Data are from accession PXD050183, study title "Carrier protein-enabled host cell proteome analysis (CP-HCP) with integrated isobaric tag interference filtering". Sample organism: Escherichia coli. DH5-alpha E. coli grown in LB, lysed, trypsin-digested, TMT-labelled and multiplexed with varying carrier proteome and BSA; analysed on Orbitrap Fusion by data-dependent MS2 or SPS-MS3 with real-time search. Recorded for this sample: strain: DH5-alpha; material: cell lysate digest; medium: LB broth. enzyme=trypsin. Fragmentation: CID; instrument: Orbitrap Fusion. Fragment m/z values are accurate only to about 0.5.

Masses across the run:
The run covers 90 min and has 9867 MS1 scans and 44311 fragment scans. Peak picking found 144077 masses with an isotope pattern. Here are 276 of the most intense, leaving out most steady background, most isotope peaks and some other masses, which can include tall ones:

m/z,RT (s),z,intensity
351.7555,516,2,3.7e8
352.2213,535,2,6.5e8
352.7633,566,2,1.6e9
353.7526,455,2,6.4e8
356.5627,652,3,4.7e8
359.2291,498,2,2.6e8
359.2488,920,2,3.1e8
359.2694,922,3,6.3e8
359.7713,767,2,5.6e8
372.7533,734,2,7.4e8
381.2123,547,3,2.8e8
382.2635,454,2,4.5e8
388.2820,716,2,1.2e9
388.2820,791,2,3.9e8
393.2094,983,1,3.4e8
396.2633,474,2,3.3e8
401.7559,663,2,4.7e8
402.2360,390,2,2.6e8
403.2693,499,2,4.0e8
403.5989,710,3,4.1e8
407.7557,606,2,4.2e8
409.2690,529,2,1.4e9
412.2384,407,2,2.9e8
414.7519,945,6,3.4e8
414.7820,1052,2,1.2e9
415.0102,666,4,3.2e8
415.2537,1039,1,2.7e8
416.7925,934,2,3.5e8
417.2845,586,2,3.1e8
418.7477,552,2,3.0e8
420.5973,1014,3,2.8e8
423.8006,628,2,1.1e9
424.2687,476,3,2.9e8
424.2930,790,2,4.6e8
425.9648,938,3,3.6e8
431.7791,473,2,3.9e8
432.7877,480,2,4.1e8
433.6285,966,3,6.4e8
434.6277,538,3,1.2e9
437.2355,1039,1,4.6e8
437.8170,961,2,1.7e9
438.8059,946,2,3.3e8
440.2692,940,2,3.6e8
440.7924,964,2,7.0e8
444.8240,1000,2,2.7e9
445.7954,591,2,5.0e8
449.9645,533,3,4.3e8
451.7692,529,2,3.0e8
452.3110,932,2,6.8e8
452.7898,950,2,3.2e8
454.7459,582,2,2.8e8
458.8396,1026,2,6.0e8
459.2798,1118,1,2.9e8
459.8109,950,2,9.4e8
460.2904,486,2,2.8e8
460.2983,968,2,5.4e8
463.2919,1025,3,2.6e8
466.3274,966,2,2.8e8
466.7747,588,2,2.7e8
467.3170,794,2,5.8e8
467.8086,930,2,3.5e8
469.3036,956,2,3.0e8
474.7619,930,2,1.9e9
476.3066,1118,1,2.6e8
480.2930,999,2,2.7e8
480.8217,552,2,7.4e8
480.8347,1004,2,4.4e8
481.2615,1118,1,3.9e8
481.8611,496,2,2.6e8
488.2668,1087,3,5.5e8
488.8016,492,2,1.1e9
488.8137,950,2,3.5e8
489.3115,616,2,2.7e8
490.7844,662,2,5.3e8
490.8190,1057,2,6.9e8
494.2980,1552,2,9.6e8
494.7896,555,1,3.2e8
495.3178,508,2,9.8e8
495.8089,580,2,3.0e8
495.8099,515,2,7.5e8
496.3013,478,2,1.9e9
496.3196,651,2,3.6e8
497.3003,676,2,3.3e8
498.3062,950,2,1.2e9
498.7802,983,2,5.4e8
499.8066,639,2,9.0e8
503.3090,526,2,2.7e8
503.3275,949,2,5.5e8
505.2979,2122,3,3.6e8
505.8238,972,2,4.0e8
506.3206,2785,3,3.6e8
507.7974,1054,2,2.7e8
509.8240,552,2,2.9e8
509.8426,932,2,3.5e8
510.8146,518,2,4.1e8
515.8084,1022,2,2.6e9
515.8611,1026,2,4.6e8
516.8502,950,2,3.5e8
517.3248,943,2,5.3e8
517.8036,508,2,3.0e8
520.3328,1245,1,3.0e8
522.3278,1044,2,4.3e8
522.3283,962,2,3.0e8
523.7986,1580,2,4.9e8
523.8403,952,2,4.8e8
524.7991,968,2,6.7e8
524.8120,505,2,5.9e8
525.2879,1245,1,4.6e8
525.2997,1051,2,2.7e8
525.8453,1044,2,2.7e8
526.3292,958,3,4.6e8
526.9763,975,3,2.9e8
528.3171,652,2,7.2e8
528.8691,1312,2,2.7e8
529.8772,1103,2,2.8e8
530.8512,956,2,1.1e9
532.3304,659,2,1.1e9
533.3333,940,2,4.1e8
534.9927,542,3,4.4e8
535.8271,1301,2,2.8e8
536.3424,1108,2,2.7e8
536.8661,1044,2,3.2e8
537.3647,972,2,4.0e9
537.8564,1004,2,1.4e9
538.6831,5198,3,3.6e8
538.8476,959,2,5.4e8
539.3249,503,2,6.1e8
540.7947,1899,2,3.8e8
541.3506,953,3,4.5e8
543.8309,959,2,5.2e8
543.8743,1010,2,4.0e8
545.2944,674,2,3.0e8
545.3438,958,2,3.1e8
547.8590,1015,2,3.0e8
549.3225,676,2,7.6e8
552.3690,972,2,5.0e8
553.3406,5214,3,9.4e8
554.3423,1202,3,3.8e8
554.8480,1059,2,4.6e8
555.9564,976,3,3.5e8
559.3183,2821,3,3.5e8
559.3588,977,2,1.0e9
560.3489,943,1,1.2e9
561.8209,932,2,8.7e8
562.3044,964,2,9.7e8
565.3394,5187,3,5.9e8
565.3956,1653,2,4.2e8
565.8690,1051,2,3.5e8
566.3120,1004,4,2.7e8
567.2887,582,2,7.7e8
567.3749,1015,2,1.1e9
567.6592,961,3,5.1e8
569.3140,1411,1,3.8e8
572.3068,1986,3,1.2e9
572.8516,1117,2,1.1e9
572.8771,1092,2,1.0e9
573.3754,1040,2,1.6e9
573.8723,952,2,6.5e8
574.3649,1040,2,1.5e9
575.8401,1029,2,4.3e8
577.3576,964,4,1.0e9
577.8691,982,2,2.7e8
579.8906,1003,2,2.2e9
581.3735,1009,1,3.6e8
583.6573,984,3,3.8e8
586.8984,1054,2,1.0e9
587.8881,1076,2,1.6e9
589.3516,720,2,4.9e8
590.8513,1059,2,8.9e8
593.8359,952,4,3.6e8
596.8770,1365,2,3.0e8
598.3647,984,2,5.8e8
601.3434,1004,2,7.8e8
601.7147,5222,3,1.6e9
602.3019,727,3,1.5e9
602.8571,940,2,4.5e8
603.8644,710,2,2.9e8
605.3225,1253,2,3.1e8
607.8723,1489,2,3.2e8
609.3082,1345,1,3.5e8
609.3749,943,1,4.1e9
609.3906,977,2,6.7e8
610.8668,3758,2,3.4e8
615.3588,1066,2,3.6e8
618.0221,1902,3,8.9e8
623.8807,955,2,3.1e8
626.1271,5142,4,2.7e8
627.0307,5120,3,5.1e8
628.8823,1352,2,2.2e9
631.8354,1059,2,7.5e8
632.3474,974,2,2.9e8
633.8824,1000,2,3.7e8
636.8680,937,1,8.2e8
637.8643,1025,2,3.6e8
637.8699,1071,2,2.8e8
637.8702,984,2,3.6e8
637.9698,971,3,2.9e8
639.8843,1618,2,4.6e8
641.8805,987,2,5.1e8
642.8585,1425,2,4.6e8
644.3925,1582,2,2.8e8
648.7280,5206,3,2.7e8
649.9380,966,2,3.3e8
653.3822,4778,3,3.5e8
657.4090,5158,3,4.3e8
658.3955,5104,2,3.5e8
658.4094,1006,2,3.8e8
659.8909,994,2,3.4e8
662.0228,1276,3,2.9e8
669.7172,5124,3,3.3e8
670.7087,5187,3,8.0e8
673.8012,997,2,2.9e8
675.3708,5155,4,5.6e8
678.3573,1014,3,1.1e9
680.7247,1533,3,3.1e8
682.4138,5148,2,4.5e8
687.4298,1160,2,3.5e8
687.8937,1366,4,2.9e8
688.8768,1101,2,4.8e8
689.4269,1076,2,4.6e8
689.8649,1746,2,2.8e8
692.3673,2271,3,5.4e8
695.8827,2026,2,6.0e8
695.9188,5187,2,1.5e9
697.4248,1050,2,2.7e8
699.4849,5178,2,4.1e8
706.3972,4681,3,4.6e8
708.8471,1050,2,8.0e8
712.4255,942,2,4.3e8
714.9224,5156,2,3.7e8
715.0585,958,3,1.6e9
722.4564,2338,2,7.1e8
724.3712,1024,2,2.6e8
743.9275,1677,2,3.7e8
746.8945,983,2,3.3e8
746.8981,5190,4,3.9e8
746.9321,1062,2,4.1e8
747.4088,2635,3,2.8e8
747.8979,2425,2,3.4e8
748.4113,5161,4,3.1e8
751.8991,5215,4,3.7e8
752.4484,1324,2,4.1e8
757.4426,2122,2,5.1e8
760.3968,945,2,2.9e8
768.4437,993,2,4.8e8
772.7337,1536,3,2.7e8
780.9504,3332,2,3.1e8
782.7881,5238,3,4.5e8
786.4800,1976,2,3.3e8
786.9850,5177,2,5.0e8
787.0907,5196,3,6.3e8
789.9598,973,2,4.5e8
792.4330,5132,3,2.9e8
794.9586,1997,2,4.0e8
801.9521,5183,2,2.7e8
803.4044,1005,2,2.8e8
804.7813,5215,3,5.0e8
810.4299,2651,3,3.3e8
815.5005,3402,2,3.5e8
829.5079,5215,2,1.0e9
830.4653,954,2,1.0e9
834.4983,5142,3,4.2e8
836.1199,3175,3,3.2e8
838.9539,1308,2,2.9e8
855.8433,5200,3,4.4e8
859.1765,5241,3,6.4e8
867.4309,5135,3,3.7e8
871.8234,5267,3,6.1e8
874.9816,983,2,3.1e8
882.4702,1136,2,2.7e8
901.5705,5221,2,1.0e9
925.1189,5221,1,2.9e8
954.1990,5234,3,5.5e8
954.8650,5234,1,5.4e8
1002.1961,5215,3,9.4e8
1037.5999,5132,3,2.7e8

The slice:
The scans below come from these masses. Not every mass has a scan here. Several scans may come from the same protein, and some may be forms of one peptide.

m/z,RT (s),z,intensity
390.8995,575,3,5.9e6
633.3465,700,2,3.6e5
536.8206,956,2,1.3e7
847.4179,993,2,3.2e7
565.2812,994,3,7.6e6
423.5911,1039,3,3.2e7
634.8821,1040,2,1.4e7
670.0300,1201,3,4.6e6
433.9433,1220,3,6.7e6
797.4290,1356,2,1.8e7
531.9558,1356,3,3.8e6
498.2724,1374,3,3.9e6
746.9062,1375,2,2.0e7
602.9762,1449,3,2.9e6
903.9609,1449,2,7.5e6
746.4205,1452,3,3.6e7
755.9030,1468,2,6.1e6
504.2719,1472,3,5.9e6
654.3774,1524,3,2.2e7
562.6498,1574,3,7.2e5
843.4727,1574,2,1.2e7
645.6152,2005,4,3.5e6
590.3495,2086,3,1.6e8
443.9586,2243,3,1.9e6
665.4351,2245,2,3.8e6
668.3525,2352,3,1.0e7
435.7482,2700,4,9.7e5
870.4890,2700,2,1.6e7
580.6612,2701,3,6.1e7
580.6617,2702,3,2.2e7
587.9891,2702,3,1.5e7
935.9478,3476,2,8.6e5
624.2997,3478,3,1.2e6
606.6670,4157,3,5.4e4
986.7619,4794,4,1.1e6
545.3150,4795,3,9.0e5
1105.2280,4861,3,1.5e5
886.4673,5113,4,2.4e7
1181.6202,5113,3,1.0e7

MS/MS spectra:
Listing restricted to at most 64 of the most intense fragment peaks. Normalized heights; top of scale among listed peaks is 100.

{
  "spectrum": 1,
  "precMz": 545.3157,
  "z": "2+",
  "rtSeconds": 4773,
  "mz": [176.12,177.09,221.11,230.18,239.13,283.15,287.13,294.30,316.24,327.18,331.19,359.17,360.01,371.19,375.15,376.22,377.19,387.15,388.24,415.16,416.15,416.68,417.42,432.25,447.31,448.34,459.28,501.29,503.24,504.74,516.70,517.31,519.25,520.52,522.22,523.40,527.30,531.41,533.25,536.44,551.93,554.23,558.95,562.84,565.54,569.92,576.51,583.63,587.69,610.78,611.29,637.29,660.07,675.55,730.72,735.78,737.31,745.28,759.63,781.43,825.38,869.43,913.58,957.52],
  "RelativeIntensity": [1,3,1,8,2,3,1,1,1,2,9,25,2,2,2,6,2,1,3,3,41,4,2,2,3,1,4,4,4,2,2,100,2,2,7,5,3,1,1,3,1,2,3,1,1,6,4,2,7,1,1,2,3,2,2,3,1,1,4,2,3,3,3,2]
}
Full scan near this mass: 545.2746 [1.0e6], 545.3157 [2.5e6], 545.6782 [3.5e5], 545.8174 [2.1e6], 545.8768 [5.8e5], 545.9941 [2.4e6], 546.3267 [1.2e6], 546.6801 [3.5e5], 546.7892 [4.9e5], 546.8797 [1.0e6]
Best hit: no confident match

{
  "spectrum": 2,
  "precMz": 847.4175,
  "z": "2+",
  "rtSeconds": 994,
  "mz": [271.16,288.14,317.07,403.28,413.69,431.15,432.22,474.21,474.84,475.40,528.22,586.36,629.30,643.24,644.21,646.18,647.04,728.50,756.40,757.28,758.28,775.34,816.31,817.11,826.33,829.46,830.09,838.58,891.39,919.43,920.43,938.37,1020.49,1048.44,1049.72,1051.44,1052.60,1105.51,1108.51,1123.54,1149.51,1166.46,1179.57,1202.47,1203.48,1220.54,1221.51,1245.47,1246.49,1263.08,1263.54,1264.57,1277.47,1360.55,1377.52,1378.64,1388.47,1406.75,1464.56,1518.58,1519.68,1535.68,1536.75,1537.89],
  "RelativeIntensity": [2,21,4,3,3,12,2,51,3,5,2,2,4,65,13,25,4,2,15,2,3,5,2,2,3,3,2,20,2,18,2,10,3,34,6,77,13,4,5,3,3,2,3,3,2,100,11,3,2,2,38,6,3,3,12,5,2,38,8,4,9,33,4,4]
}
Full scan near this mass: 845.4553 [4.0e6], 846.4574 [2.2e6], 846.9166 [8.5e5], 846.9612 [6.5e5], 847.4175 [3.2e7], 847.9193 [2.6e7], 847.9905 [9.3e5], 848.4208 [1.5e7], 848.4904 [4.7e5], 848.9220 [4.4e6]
Best hit: (+229.16)-SNPDLYEGDGELR (confidence 99%)
Fragment assignments: 271.16 is y2-NH3, 288.14 is y2, 317.07 is b1, 403.28 is a2, 431.15 is b2, 432.22 is b2 M+1, 474.21 is y4, 528.22 is b3, 629.30 is y6-NH3, 643.24 is b4, 644.21 is b4 M+1, 646.18 is y6, 647.04 is y6 M+1, 756.40 is b5, 758.28 is y7-NH3, 775.34 is y7, 838.58 is prec-H2O^2+, 891.39 is a6, 919.43 is b6, 938.37 is y8, 1020.49 is a7, 1048.44 is b7, 1051.44 is y9, 1052.60 is y9 M+1, 1105.51 is b8, 1149.51 is y10-NH3, 1166.46 is y10, 1202.47 is b9-H2O, 1220.54 is b9, 1221.51 is b9 M+1, 1245.47 is y11-H2O, 1263.54 is y11, 1264.57 is y11 M+1, 1277.47 is b10, 1360.55 is y12-NH3, 1377.52 is y12, 1388.47 is b11-H2O, 1406.75 is b11, 1519.68 is b12

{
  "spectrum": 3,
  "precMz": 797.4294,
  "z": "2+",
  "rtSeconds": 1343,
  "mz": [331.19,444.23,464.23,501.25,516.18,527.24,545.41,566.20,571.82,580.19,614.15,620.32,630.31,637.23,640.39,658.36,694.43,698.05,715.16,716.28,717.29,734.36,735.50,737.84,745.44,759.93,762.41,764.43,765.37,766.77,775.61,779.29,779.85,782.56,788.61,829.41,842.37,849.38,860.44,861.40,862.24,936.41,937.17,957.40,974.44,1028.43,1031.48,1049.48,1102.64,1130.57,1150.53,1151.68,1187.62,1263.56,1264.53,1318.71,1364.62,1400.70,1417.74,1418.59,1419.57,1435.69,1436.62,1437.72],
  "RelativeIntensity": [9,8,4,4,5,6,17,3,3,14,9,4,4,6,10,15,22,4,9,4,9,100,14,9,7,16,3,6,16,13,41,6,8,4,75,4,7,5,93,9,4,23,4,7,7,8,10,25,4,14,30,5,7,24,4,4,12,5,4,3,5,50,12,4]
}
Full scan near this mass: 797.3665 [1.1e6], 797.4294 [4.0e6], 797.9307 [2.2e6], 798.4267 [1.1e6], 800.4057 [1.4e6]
Best hit: (+229.16)-TLTISDNGVGMTR (confidence 99%)
Fragment assignments: 331.19 is b1, 444.23 is b2, 464.23 is y4, 527.24 is b3-H2O, 545.41 is b3, 620.32 is y6, 640.39 is b4-H2O, 658.36 is b4, 717.29 is y7-NH3, 734.36 is y7, 735.50 is y7 M+1, 745.44 is b5, 788.61 is prec-H2O^2+, 842.37 is b6-H2O, 849.38 is y8, 860.44 is b6, 861.40 is b6 M+1, 936.41 is y9, 957.40 is b7-NH3, 974.44 is b7, 1031.48 is b8, 1049.48 is y10, 1102.64 is a9, 1130.57 is b9, 1150.53 is y11, 1151.68 is y11 M+1, 1187.62 is b10, 1263.56 is y12, 1264.53 is y12 M+1, 1318.71 is b11, 1419.57 is b12

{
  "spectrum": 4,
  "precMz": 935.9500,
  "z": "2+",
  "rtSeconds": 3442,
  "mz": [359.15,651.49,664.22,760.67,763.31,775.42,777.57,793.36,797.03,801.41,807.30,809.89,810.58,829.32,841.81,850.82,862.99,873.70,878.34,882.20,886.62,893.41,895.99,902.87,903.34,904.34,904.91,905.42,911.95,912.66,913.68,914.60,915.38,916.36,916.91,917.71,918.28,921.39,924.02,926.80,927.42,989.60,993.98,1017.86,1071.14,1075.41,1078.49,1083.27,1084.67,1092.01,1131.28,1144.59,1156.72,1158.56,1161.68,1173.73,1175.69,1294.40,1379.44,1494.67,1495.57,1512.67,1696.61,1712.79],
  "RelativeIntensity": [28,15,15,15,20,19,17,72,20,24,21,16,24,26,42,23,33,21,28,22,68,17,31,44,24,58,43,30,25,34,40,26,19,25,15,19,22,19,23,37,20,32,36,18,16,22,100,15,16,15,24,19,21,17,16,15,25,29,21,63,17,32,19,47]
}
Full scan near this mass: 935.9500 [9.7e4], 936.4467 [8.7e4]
Best hit: (+229.16)-EFASEPVWFGDSDR (confidence 99%)
Fragment assignments: 359.15 is b1, 664.22 is b4, 775.42 is b5-H2O, 793.36 is b5, 882.20 is y7, 926.80 is prec-H2O^2+, 989.60 is b7, 1078.49 is y9, 1175.69 is b8, 1294.40 is y11, 1494.67 is b11, 1495.57 is b11 M+1, 1512.67 is y13, 1696.61 is b13

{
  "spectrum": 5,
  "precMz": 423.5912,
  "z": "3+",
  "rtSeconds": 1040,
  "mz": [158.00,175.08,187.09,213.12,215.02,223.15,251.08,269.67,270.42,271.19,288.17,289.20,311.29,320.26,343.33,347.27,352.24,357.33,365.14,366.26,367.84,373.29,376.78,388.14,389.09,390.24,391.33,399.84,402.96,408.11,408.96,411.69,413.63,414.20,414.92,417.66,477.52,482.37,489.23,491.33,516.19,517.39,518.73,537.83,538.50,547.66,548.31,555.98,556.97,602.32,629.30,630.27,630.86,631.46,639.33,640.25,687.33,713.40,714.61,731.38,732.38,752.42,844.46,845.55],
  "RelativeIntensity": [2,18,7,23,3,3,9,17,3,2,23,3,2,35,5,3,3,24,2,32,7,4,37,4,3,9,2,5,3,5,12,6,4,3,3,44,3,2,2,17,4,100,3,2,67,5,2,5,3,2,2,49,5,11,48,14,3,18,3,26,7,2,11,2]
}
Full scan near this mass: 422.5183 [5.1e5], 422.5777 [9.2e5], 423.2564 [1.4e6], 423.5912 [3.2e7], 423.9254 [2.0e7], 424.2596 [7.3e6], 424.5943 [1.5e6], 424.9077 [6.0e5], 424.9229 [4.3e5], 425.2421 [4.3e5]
Best hit: (+229.16)-GTEITLHLR (confidence 99%)
Fragment assignments: 175.08 is y1, 213.12 is y3^2+, 269.67 is y4^2+, 288.17 is y2, 320.26 is y5^2+, 357.33 is b5-H2O^2+, 366.26 is b5^2+, 376.78 is y6^2+, 388.14 is b2, 417.66 is prec-H2O^3+, 489.23 is a3, 491.33 is b7^2+, 517.39 is b3, 630.27 is b4, 639.33 is y5, 640.25 is y5 M+1, 713.40 is b5-H2O, 731.38 is b5, 732.38 is b5 M+1, 752.42 is y6, 844.46 is b6, 845.55 is b6 M+1

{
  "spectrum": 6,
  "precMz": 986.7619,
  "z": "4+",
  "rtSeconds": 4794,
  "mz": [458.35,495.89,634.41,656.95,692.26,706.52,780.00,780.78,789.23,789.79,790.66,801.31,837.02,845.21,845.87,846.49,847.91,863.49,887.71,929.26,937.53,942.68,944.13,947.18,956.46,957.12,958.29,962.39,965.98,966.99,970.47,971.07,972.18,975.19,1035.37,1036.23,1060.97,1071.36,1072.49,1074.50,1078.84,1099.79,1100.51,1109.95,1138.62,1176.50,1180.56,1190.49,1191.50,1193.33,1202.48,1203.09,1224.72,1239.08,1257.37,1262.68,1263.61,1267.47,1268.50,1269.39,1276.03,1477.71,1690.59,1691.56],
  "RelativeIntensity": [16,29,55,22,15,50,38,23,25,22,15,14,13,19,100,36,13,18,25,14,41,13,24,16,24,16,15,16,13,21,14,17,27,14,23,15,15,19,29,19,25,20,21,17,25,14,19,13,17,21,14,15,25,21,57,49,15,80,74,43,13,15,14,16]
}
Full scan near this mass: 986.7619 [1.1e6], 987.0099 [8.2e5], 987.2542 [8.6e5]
Best hit: (+229.16)-AAGEK(+229.16)PENGVFWESAGEGEYTVADITK(+229.16)EDR with an M+1 precursor (confidence 85%); alternatively (+229.16)-AAGEK(+229.16)PEN(+0.98)GVFWESAGEGEYTVADITK(+229.16)EDR (confidence 5%)
Fragment assignments for the first candidate: 458.35 is b5^2+, 495.89 is y6^2+, 656.95 is b9^2+, 706.52 is b10^2+, 780.00 is b11^2+, 863.49 is y13^2+, 937.53 is b13^2+, 956.46 is y15^2+, 1035.37 is y17^2+, 1100.51 is y18^2+ or b17-H2O^2+, 1109.95 is b17^2+, 1176.50 is y8, 1191.50 is y28^3+, 1193.33 is y19^2+, 1203.09 is b19^2+, 1257.37 is b29^3+, 1477.71 is b24^2+

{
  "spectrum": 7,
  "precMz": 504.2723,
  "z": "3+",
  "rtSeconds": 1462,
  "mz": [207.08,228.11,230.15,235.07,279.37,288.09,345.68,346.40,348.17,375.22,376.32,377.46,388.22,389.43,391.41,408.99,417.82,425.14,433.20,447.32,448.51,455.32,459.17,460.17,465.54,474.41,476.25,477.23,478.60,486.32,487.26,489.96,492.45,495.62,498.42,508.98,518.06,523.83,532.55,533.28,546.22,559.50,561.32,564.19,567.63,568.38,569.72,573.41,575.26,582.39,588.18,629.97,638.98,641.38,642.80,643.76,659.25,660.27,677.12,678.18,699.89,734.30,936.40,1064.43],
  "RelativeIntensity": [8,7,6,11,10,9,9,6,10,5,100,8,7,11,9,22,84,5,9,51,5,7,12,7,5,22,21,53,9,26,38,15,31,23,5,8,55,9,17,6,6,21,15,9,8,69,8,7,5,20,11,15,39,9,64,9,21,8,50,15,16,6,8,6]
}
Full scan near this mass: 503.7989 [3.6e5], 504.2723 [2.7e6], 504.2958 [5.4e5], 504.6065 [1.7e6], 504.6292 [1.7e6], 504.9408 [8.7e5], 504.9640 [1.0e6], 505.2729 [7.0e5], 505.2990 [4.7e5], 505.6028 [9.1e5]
Best hit: SFLESLGSDQAK(+229.16) (confidence 99%)
Fragment assignments: 207.08 is a2, 235.07 is b2, 345.68 is y4^2+, 348.17 is b3, 376.32 is y1, 377.46 is y1 M+1, 389.43 is y5^2+, 417.82 is y6^2+, 447.32 is y2, 448.51 is y2 M+1, 459.17 is b4-H2O, 474.41 is y7^2+, 477.23 is b4, 498.42 is prec-H2O^3+, 508.98 is y8-H2O^2+, 518.06 is y8^2+, 523.83 is b10-H2O^2+, 546.22 is b5-H2O, 559.50 is b11-H2O^2+, 564.19 is b5, 568.38 is b11^2+, 573.41 is y9-H2O^2+, 575.26 is y3, 582.39 is y9^2+, 629.97 is y10-H2O^2+, 638.98 is y10^2+, 677.12 is b6, 678.18 is b6 M+1, 734.30 is b7, 936.40 is b9, 1064.43 is b10

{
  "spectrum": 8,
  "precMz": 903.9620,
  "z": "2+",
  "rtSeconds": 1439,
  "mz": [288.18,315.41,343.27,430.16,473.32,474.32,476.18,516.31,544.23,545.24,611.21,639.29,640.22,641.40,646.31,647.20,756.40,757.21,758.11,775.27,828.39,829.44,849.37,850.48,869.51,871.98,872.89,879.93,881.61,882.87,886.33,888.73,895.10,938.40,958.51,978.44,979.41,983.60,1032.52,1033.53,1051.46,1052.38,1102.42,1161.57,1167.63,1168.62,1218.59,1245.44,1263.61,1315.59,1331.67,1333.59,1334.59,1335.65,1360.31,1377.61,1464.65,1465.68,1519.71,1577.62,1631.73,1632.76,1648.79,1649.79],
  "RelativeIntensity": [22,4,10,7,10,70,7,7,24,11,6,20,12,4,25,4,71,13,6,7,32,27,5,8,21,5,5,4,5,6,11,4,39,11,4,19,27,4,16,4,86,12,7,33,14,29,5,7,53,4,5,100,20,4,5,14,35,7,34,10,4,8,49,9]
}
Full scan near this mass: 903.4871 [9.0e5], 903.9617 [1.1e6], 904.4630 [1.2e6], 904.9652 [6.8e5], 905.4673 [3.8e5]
Compared with scan 2, this peptide measures about 113.09 Da heavier. Shared peaks include that scan's y2, y4, y6, y7, y8, y9, y11 and y12. Moved by the same mass: scan 2's b1 to 430.16 (b2 here), b2 to 544.23 (b3 here), b3 to 641.40 (b4 here), b4 to 756.40 (b5 here), b5 to 869.51 (b6 here).
Best hit: (+229.16)-LSNPDLYEGDGELR (confidence 99%)
Fragment assignments: 288.18 is y2, 343.27 is b1, 430.16 is b2, 474.32 is y4, 516.31 is a3, 544.23 is b3, 545.24 is b3 M+1, 641.40 is b4, 646.31 is y6, 647.20 is y6 M+1, 756.40 is b5, 757.21 is b5 M+1, 775.27 is y7, 869.51 is b6, 895.10 is prec-H2O^2+, 938.40 is y8, 1032.52 is b7, 1051.46 is y9, 1052.38 is y9 M+1, 1161.57 is b8, 1218.59 is b9, 1245.44 is y11-H2O, 1263.61 is y11, 1315.59 is b10-H2O, 1333.59 is b10, 1334.59 is b10 M+1, 1377.61 is y12, 1464.65 is y13, 1465.68 is y13 M+1, 1519.71 is b12, 1632.76 is b13

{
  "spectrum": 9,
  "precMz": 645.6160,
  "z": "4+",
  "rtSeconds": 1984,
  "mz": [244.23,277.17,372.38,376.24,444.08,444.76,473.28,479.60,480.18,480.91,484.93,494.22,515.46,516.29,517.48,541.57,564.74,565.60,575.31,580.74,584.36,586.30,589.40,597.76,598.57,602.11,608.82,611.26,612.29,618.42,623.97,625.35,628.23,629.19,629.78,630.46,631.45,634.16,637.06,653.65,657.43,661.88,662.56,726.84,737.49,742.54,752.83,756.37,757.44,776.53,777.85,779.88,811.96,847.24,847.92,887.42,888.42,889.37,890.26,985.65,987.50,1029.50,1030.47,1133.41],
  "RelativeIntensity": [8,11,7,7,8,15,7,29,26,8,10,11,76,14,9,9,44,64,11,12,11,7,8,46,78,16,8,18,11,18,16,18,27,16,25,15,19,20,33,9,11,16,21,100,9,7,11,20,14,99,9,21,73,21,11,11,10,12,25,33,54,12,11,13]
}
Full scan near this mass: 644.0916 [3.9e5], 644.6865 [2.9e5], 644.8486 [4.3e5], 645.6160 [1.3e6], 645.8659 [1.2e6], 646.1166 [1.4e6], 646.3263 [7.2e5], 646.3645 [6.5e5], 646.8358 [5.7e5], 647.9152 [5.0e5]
Best hit: none found

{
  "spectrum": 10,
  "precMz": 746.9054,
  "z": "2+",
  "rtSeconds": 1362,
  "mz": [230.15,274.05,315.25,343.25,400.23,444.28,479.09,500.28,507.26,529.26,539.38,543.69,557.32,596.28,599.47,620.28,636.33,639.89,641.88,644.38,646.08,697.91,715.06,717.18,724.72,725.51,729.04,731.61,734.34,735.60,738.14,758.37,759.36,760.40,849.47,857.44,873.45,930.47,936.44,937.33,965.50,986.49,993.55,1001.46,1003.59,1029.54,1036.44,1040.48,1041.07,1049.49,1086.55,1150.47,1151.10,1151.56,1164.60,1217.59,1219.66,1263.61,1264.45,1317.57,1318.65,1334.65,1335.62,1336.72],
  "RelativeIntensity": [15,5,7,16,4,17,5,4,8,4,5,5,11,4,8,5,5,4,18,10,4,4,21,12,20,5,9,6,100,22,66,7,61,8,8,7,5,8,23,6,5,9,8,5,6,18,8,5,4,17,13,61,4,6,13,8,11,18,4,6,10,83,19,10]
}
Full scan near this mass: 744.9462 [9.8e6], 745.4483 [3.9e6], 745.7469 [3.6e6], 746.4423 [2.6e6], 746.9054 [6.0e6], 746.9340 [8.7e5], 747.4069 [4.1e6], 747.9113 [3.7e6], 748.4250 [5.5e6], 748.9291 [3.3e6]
Relative to scan 3, this peptide measures about 101.05 Da lighter. The peaks in common include scan 3's y6, y7, y8, y9, y10 and y11. Moved by the same mass: scan 3's b2 to 343.25 (b1 here), b3 to 444.28 (b2 here), b4 to 557.32 (b3 here), b5 to 644.38 (b4 here), b6 to 759.36 (b5 here).
Best hit: (+229.16)-LTISDNGVGMTR (confidence 99%)
Fragment assignments: 315.25 is a1, 343.25 is b1, 444.28 is b2, 529.26 is a3, 539.38 is b3-H2O, 557.32 is b3, 620.28 is y6, 644.38 is b4, 734.34 is y7, 738.14 is prec-H2O^2+, 759.36 is b5, 760.40 is b5 M+1, 849.47 is y8, 873.45 is b6, 930.47 is b7, 936.44 is y9, 937.33 is y9 M+1, 1001.46 is a8, 1029.54 is b8, 1049.49 is y10, 1086.55 is b9, 1150.47 is y11, 1217.59 is b10, 1318.65 is b11

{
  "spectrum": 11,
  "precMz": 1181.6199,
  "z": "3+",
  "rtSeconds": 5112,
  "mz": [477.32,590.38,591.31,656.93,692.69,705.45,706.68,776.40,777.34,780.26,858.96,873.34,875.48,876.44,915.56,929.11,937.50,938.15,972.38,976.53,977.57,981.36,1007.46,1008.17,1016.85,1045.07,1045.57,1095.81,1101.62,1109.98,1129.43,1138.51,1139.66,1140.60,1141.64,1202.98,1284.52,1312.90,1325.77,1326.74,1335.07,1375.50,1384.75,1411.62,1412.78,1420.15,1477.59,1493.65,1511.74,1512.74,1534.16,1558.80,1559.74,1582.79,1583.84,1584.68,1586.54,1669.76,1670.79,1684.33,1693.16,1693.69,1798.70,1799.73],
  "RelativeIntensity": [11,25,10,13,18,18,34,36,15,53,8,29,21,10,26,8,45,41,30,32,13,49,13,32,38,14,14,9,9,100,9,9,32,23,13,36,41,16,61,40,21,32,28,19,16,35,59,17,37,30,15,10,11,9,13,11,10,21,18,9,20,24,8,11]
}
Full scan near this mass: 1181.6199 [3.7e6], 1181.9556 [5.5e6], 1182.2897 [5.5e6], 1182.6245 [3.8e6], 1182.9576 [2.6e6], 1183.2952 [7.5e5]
Best hit: (+229.16)-AAGEK(+229.16)PENGVFWESAGEGEYTVADITK(+229.16) (confidence 99%)
Fragment assignments: 477.32 is y2, 590.38 is y3, 591.31 is y3 M+1, 656.93 is b9^2+, 705.45 is y4, 706.68 is b10^2+, 776.40 is y5, 777.34 is y5 M+1, 780.26 is b11^2+, 875.48 is y6, 876.44 is y6 M+1, 915.56 is b5, 937.50 is b13^2+, 976.53 is y7, 977.57 is y7 M+1, 981.36 is b14^2+, 1007.46 is b15-H2O^2+, 1016.85 is b15^2+, 1045.07 is b16^2+, 1109.98 is b17^2+, 1138.51 is b18^2+, 1139.66 is y8, 1140.60 is y8 M+1, 1202.98 is b19^2+, 1284.52 is b20^2+, 1325.77 is y10, 1326.74 is y10 M+1, 1335.07 is b21^2+, 1420.15 is b23^2+, 1477.59 is b24^2+, 1493.65 is y23^2+ or y12-H2O, 1511.74 is y12, 1512.74 is y12 M+1, 1534.16 is b25^2+, 1558.80 is b11, 1559.74 is b11 M+1, 1582.79 is y13, 1586.54 is y25^2+, 1669.76 is y14, 1670.79 is y14 M+1

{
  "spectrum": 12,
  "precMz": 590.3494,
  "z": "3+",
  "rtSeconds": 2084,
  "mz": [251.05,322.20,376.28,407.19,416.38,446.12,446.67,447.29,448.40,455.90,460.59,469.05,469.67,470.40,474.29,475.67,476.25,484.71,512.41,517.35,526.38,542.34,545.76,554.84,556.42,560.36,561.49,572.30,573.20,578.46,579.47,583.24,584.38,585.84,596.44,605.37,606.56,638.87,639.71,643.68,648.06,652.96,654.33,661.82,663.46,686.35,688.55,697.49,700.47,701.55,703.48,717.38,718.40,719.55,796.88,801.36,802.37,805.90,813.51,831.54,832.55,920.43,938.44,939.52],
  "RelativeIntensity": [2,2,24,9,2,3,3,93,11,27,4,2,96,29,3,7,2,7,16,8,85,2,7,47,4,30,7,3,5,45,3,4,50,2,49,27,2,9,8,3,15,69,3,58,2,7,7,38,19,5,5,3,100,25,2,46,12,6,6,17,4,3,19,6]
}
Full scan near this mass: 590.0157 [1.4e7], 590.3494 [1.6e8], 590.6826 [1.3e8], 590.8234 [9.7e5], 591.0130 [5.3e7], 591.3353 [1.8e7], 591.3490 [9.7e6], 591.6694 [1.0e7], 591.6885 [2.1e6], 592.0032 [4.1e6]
Best hit: (+229.16)-DEVIDHLGTIAK(+229.16) (confidence 99%)
Fragment assignments: 376.28 is y1, 446.12 is a2, 447.29 is y2, 448.40 is y2 M+1, 469.67 is b6^2+, 474.29 is b2, 484.71 is y7^2+, 517.35 is b7-H2O^2+, 526.38 is b7^2+, 542.34 is y3-H2O, 554.84 is b8^2+, 560.36 is y3, 561.49 is y3 M+1, 573.20 is b3, 584.38 is prec-H2O^3+, 596.44 is b9-H2O^2+, 605.37 is b9^2+, 652.96 is b10-H2O^2+, 661.82 is b10^2+, 686.35 is b4, 697.49 is b11^2+, 700.47 is y5-H2O, 701.55 is y5-H2O M+1, 718.40 is y5, 719.55 is y5 M+1, 801.36 is b5, 802.37 is b5 M+1, 813.51 is y6-H2O, 831.54 is y6, 832.55 is y6 M+1, 920.43 is b6-H2O, 938.44 is b6, 939.52 is b6 M+1

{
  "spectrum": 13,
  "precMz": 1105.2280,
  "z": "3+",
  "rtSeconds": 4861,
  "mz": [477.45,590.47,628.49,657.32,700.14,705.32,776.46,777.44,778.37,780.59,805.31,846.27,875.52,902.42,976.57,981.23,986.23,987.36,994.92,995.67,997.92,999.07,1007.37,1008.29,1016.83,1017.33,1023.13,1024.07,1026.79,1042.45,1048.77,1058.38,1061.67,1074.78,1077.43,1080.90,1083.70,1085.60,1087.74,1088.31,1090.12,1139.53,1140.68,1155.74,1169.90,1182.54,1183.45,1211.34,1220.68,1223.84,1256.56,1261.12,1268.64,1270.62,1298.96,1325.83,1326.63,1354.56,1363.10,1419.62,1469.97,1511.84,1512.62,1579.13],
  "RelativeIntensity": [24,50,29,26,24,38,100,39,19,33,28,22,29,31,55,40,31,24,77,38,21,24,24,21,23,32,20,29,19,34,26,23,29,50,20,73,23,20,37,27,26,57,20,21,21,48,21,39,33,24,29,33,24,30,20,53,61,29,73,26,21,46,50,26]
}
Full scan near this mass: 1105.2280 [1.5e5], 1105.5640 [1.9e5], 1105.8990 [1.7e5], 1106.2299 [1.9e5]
Relative to scan 11, this peptide measures about 229.18 Da lighter. The peaks in common include that scan's y3, y4, y5, y6, y7, y8, y10 and y12. Shifted by that mass, divided by the ion's charge: that scan's b15^2+ to 902.42, b17^2+ to 994.92, b19^2+ to 1088.31, b20^2+ to 1169.90, b24^2+ to 1363.10.
Best hit: AAGEK(+229.16)PENGVFWESAGEGEYTVADITK(+229.16) (confidence 99%)
Fragment assignments: 477.45 is y2, 590.47 is y3, 705.32 is y4, 776.46 is y5, 777.44 is y5 M+1, 875.52 is y6, 902.42 is b15^2+, 976.57 is y7, 994.92 is b17^2+, 1083.70 is b9, 1088.31 is b19^2+, 1139.53 is y8, 1140.68 is y8 M+1, 1169.90 is b20^2+, 1182.54 is b10, 1183.45 is b10 M+1, 1268.64 is y9, 1325.83 is y10, 1363.10 is b24^2+, 1419.62 is b25^2+, 1469.97 is b26^2+, 1511.84 is y12

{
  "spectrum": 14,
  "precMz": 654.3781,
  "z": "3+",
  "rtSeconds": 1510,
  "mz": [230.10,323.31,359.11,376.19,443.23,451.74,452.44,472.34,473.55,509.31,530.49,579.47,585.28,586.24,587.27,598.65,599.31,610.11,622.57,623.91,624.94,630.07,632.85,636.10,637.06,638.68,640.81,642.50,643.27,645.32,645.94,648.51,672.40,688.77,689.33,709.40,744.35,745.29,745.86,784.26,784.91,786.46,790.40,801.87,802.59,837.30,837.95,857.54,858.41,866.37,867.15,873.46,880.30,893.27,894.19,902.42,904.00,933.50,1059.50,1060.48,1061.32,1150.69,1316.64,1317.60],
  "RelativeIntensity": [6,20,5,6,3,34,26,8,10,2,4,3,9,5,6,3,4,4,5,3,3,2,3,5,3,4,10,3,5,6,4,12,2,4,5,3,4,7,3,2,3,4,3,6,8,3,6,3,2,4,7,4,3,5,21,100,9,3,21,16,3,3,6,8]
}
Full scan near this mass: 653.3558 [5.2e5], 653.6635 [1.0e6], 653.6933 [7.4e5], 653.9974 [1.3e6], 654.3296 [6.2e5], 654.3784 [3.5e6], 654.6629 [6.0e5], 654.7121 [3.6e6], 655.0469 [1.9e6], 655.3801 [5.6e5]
Best hit: (+229.16)-ELISNASDAADK(+229.16)LR (confidence 99%)
Fragment assignments: 323.31 is y3^2+, 359.11 is b1, 451.74 is y6^2+, 472.34 is b2, 509.31 is y7^2+, 585.28 is b3, 648.51 is prec-H2O^3+, 672.40 is b4, 688.77 is y11^2+, 745.29 is y12^2+, 786.46 is b5, 801.87 is y13^2+, 857.54 is b6, 858.41 is b6 M+1, 894.19 is b13^2+, 902.42 is y6, 1059.50 is b8, 1060.48 is b8 M+1, 1316.64 is b11

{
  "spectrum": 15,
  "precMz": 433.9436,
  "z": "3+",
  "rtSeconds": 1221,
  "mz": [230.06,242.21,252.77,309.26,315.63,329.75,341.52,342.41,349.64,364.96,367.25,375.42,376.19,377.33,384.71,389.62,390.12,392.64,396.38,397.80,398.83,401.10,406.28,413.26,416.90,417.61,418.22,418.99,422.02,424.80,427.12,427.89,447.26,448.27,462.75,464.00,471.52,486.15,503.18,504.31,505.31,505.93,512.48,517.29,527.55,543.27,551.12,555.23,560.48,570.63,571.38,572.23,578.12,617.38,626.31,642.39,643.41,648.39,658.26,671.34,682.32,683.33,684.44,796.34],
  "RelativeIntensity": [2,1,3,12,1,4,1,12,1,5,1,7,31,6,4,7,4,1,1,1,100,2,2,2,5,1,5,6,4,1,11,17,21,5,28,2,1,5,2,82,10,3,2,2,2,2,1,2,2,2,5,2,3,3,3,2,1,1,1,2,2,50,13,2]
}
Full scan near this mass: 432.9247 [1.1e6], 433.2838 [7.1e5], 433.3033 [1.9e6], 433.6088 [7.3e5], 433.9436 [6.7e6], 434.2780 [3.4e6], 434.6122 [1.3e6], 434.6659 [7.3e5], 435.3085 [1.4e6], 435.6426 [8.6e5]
Best hit: (+229.16)-ENPLIQK(+229.16) (confidence 55%); alternatively anything else (confidence 45%)
Fragment assignments: 309.26 is y3^2+, 342.41 is b4^2+, 376.19 is y1, 377.33 is y1 M+1, 398.83 is b5^2+, 427.89 is prec-H2O^3+, 462.75 is b6^2+, 504.31 is y2, 505.31 is y2 M+1, 617.38 is y3, 683.33 is b4, 684.44 is b4 M+1

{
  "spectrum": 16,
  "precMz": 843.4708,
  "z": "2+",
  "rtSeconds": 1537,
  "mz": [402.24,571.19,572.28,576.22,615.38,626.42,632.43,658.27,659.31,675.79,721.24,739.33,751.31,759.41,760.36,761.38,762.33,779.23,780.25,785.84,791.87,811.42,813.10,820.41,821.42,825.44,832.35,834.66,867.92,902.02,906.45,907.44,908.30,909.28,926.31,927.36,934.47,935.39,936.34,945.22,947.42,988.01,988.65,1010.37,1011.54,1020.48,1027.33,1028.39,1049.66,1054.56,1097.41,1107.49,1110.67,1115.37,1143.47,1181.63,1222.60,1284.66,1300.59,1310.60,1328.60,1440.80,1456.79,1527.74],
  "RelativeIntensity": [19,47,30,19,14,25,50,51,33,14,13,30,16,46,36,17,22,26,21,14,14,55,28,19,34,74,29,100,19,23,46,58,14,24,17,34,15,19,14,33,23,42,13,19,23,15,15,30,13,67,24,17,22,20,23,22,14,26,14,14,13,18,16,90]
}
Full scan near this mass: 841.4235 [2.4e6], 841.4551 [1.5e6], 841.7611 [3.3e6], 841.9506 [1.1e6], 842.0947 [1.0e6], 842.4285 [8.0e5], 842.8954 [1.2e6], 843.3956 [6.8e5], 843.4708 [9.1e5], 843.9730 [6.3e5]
Best hit: (+229.16)-GAFAYISDQQK(+229.16) (confidence 99%)
Fragment assignments: 576.22 is b4, 615.38 is y3-NH3, 632.43 is y3, 739.33 is b5, 947.42 is y6, 1054.56 is b8, 1110.67 is y7, 1181.63 is y8, 1310.60 is b10, 1328.60 is y9

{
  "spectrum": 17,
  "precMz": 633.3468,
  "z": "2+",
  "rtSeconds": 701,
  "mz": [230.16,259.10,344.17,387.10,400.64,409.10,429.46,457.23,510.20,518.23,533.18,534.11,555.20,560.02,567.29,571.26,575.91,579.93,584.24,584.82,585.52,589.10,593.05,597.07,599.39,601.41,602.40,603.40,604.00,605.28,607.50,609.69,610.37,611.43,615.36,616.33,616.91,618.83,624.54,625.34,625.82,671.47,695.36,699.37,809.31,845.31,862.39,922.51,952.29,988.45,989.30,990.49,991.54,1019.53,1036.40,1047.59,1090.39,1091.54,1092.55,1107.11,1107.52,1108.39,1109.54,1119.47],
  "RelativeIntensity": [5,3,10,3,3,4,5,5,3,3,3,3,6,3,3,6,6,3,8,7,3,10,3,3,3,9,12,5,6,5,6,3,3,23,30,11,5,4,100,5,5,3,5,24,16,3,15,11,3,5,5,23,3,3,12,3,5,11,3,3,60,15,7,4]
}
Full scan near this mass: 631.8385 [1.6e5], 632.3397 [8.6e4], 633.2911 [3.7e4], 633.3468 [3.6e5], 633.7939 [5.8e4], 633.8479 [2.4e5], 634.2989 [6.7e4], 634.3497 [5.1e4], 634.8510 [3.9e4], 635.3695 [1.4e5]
Best hit: (+229.16)-NLNQYQTR (confidence 99%)
Fragment assignments: 259.10 is y2-NH3, 344.17 is b1, 387.10 is y3-NH3, 457.23 is b2, 567.29 is y4, 571.26 is b3, 624.54 is prec-H2O^2+, 695.36 is y5, 699.37 is b4, 809.31 is y6, 845.31 is b5-NH3, 862.39 is b5, 922.51 is y7, 990.49 is b6, 991.54 is b6 M+1, 1091.54 is b7, 1092.55 is b7 M+1

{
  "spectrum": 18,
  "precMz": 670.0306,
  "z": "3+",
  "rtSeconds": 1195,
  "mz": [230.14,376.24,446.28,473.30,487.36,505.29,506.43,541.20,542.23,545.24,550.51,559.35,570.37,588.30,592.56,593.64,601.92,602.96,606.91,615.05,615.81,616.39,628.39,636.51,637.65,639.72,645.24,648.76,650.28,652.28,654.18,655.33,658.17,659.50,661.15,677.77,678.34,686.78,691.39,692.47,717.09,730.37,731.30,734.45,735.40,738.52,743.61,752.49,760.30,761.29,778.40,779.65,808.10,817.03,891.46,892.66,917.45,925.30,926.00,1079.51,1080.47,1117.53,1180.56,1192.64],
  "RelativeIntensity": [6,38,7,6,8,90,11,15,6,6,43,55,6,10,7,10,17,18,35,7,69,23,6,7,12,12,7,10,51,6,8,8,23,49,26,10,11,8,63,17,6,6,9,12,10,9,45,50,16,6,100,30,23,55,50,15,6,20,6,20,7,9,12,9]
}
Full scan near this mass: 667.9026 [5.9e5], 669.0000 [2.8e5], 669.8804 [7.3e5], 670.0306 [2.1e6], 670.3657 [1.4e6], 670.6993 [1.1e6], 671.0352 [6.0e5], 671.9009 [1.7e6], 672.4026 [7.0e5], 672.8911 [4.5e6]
Best hit: EEK(+229.16)DGETVISWEK(+229.16) (confidence 99%)
Fragment assignments: 376.24 is y1, 446.28 is y5^2+, 505.29 is y2, 506.43 is y2 M+1, 559.35 is b8^2+, 588.30 is a3, 601.92 is y8-H2O^2+, 606.91 is b9-H2O^2+, 615.81 is b9^2+, 616.39 is b3, 639.72 is y9^2+, 650.28 is b10-H2O^2+, 659.50 is b10^2+, 691.39 is y3, 692.47 is y3 M+1, 731.30 is b4, 752.49 is b11^2+, 760.30 is y4-H2O or a5, 778.40 is y4, 808.10 is b12-H2O^2+, 817.03 is b12^2+, 891.46 is y5, 892.66 is y5 M+1, 917.45 is b6, 1117.53 is b8

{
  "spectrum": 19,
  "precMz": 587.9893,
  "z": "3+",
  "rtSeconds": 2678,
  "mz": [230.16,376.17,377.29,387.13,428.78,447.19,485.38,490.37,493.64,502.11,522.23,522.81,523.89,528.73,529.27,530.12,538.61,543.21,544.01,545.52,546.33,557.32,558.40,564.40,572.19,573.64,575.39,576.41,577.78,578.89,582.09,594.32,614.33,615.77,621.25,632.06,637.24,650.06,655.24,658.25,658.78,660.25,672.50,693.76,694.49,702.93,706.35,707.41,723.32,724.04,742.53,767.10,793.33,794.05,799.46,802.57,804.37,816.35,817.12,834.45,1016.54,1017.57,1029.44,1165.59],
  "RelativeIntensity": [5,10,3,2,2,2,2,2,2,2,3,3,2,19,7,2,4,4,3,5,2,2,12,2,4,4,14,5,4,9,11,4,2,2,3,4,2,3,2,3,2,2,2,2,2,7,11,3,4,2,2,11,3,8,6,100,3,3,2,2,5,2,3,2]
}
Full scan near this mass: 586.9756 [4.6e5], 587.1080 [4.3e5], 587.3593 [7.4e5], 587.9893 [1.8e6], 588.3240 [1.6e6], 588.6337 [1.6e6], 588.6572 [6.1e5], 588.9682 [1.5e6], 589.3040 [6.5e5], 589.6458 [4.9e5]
Best hit: (+229.16)-SFLESLGSDQAK(+229.16) with a sodium ion in place of a proton (+21.982 Da) (unlocalised) (confidence 90%)
Fragment assignments: 376.17 is y1, 377.29 is y1 M+1, 485.38 is y7^2+, 528.73 is y8^2+, 558.40 is y3-NH3, 575.39 is y3, 576.41 is y3 M+1, 582.09 is prec-H2O^3+, 594.32 is b9^2+, 706.35 is b4, 707.41 is b4 M+1, 723.32 is y11^2+, 793.33 is b5, 799.46 is y5

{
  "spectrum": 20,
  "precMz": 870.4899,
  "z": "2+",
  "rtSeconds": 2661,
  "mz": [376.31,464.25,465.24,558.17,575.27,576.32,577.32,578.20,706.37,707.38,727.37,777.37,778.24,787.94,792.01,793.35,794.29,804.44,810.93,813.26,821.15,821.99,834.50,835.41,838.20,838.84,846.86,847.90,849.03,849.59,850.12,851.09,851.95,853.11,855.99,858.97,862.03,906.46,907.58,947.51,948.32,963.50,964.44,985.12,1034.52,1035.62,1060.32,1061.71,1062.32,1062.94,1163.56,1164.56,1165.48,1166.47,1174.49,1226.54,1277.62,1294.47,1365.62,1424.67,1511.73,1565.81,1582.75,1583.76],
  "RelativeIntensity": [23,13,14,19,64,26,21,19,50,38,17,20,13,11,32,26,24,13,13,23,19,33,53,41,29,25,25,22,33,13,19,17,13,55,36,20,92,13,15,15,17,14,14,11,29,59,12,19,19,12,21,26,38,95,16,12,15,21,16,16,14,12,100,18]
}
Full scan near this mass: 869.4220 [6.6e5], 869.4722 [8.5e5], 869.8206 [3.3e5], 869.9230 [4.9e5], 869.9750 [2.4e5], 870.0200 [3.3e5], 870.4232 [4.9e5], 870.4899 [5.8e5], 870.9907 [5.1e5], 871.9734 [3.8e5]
Against scan 7, the neutral mass is about 229.17 Da heavier. The peaks in common include scan 7's y1 and y3. Moved by the same mass: that scan's b2 to 464.25, b4 to 706.37, b5 to 793.35, b6 to 906.46, b7 to 963.50.
Best hit: (+229.16)-SFLESLGSDQAK(+229.16) (confidence 99%)
Fragment assignments: 376.31 is y1, 464.25 is b2, 575.27 is y3, 576.32 is y3 M+1, 706.37 is b4, 777.37 is y5, 793.35 is b5, 834.50 is y6, 906.46 is b6, 947.51 is y7, 963.50 is b7, 1034.52 is y8, 1163.56 is y9, 1165.48 is b9

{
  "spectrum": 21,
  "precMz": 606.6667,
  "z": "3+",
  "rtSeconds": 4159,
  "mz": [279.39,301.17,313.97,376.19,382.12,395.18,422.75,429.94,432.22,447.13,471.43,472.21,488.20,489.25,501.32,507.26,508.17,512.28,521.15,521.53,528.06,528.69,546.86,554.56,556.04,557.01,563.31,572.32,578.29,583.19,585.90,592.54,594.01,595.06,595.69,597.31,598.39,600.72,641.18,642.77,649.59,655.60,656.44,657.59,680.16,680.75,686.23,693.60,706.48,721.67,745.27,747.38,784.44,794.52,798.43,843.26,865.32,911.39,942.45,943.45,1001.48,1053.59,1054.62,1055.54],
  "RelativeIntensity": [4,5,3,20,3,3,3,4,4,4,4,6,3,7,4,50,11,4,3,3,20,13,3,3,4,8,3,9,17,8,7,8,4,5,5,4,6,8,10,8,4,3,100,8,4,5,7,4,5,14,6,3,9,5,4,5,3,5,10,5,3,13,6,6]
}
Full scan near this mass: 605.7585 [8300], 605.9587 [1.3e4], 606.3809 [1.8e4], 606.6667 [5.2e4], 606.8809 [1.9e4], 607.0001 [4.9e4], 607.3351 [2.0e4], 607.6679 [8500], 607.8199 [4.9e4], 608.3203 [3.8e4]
Best hit: (+229.16)-MMTSYVIGQAMK(+229.16) (confidence 99%)
Fragment assignments: 376.19 is y1, 488.20 is y7^2+, 489.25 is y2-H2O, 507.26 is y2, 508.17 is y2 M+1, 528.06 is b7^2+, 557.01 is b8^2+, 578.29 is y3, 656.44 is b10^2+, 706.48 is y4, 721.67 is b11^2+, 843.26 is b5, 942.45 is b6, 943.45 is b6 M+1

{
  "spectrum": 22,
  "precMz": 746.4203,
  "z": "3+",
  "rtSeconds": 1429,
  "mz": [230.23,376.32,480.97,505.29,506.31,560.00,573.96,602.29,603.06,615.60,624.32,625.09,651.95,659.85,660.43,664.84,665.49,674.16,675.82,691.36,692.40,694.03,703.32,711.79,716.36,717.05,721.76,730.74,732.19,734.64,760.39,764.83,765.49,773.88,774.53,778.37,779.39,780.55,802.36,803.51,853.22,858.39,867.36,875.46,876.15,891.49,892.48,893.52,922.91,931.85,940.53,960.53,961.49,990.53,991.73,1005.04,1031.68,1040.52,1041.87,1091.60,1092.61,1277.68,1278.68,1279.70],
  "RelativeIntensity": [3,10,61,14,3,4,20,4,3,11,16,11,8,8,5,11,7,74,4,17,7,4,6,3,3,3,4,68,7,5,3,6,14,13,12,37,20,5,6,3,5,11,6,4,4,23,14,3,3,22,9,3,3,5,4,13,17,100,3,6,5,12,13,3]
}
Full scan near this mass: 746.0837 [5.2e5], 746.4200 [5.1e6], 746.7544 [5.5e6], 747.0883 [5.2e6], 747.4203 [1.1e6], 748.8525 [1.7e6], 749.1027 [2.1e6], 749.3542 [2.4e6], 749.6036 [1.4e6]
Compared with scan 18, this peptide measures about 229.17 Da heavier. Recurring here: that scan's y1, y2, y3, y4 and y5. Moved by the same mass, divided by the ion's charge: that scan's b4 to 960.53, b8^2+ to 674.16, b9^2+ to 730.74, b10^2+ to 773.88.
Best hit: (+229.16)-EEK(+229.16)DGETVISWEK(+229.16) (confidence 99%)
Fragment assignments: 376.32 is y1, 480.97 is b4^2+, 505.29 is y2, 506.31 is y2 M+1, 573.96 is b6^2+, 624.32 is b7^2+, 664.84 is b8-H2O^2+, 674.16 is b8^2+, 691.36 is y3, 692.40 is y3 M+1, 730.74 is b9^2+, 760.39 is y4-H2O, 773.88 is b10^2+, 778.37 is y4, 779.39 is y4 M+1, 858.39 is b11-NH3^2+ or b11-H2O^2+, 875.46 is y11^2+, 891.49 is y5, 892.48 is y5 M+1, 960.53 is b4, 990.53 is y6, 991.73 is y6 M+1, 1091.60 is y7, 1092.61 is y7 M+1, 1277.68 is y9

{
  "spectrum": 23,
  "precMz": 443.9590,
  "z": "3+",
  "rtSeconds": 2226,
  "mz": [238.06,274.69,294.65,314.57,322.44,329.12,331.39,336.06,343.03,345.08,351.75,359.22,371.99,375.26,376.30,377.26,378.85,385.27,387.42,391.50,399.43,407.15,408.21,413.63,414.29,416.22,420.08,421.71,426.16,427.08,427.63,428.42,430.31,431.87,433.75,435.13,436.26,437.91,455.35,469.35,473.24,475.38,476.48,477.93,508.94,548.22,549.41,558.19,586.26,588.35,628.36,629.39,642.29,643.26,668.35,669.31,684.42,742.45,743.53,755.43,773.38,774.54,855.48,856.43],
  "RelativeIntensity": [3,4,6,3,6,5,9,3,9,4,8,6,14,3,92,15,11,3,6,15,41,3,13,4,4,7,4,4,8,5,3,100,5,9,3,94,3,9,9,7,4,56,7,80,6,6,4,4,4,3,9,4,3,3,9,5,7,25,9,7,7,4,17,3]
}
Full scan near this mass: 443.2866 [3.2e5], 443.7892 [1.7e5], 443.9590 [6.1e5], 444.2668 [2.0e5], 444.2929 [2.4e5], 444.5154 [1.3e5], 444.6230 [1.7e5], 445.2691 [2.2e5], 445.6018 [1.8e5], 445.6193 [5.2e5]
Best hit: (+229.16)-SVGATPIVK(+229.16) (confidence 98%)
Fragment assignments: 371.99 is b6^2+, 376.30 is y1, 377.26 is y1 M+1, 416.22 is b2, 428.42 is b7^2+, 455.35 is b3-H2O, 473.24 is b3, 475.38 is y2, 476.48 is y2 M+1, 477.93 is b8^2+, 588.35 is y3, 742.45 is b6, 743.53 is b6 M+1, 855.48 is b7, 856.43 is b7 M+1

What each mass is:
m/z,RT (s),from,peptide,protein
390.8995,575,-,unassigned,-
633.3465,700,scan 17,(+229.16)-NLNQYQTR,lolB
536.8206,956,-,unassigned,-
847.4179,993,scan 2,(+229.16)-SNPDLYEGDGELR,htpG
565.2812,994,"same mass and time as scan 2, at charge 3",(+229.16)-SNPDLYEGDGELR,htpG
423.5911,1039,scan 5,(+229.16)-GTEITLHLR,htpG
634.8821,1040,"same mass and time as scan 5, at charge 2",(+229.16)-GTEITLHLR,htpG
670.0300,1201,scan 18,EEK(+229.16)DGETVISWEK(+229.16),htpG
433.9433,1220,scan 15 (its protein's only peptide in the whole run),(+229.16)-ENPLIQK(+229.16) (uncertain),"yhaK, if the peptide is right (rests on one peptide)"
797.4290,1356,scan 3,(+229.16)-TLTISDNGVGMTR,htpG
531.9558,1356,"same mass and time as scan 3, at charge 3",(+229.16)-TLTISDNGVGMTR,htpG
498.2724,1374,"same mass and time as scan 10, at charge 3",(+229.16)-LTISDNGVGMTR,htpG
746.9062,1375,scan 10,(+229.16)-LTISDNGVGMTR,htpG
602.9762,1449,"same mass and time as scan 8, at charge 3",(+229.16)-LSNPDLYEGDGELR,htpG
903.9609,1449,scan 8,(+229.16)-LSNPDLYEGDGELR,htpG
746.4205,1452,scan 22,(+229.16)-EEK(+229.16)DGETVISWEK(+229.16),htpG
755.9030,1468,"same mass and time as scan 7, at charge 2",SFLESLGSDQAK(+229.16),htpG
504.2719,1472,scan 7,SFLESLGSDQAK(+229.16),htpG
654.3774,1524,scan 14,(+229.16)-ELISNASDAADK(+229.16)LR,htpG
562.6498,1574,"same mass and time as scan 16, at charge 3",(+229.16)-GAFAYISDQQK(+229.16),lolB
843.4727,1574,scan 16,(+229.16)-GAFAYISDQQK(+229.16),lolB
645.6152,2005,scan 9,unassigned,-
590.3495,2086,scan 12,(+229.16)-DEVIDHLGTIAK(+229.16),htpG
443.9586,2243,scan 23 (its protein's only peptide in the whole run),(+229.16)-SVGATPIVK(+229.16),ftnB (rests on one peptide)
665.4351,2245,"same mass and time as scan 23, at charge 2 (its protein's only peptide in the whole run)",(+229.16)-SVGATPIVK(+229.16),ftnB (rests on one peptide)
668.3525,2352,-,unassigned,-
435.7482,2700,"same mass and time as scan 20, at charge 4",(+229.16)-SFLESLGSDQAK(+229.16),htpG
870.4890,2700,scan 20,(+229.16)-SFLESLGSDQAK(+229.16),htpG
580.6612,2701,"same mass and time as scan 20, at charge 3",(+229.16)-SFLESLGSDQAK(+229.16),htpG
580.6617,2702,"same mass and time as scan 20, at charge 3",(+229.16)-SFLESLGSDQAK(+229.16),htpG
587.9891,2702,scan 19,(+229.16)-SFLESLGSDQAK(+229.16) with a sodium ion in place of a proton (+21.982 Da); the site is not settled,htpG
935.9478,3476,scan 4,(+229.16)-EFASEPVWFGDSDR,dacA
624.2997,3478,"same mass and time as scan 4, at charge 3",(+229.16)-EFASEPVWFGDSDR,dacA
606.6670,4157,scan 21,(+229.16)-MMTSYVIGQAMK(+229.16),dacA
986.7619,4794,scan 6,(+229.16)-AAGEK(+229.16)PENGVFWESAGEGEYTVADITK(+229.16)EDR with an M+1 precursor,htpG
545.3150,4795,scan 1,unassigned,-
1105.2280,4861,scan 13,AAGEK(+229.16)PENGVFWESAGEGEYTVADITK(+229.16),htpG
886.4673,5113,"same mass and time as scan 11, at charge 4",(+229.16)-AAGEK(+229.16)PENGVFWESAGEGEYTVADITK(+229.16),htpG
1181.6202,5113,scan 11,(+229.16)-AAGEK(+229.16)PENGVFWESAGEGEYTVADITK(+229.16),htpG

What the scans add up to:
- Scans 2, 3, 5, 6, 7, 8, 10, 11, 12, 13, 14, 18, 19, 20 and 22: 11 peptides of Chaperone protein HtpG (htpG, P0A6Z5). These scans cover residues 34-47, 51-64, 75-99, 104-115, 143-181 and 214-226 of its 624 residues.
- Scans 4 and 21: 2 peptides of D-alanyl-D-alanine carboxypeptidase DacA (dacA, P0AEB4). These scans cover residues 77-88 and 303-316 of its 403 residues.
- Scans 16 and 17: 2 peptides of Outer-membrane lipoprotein LolB (lolB, P61321). These scans cover residues 48-66 of its 207 residues.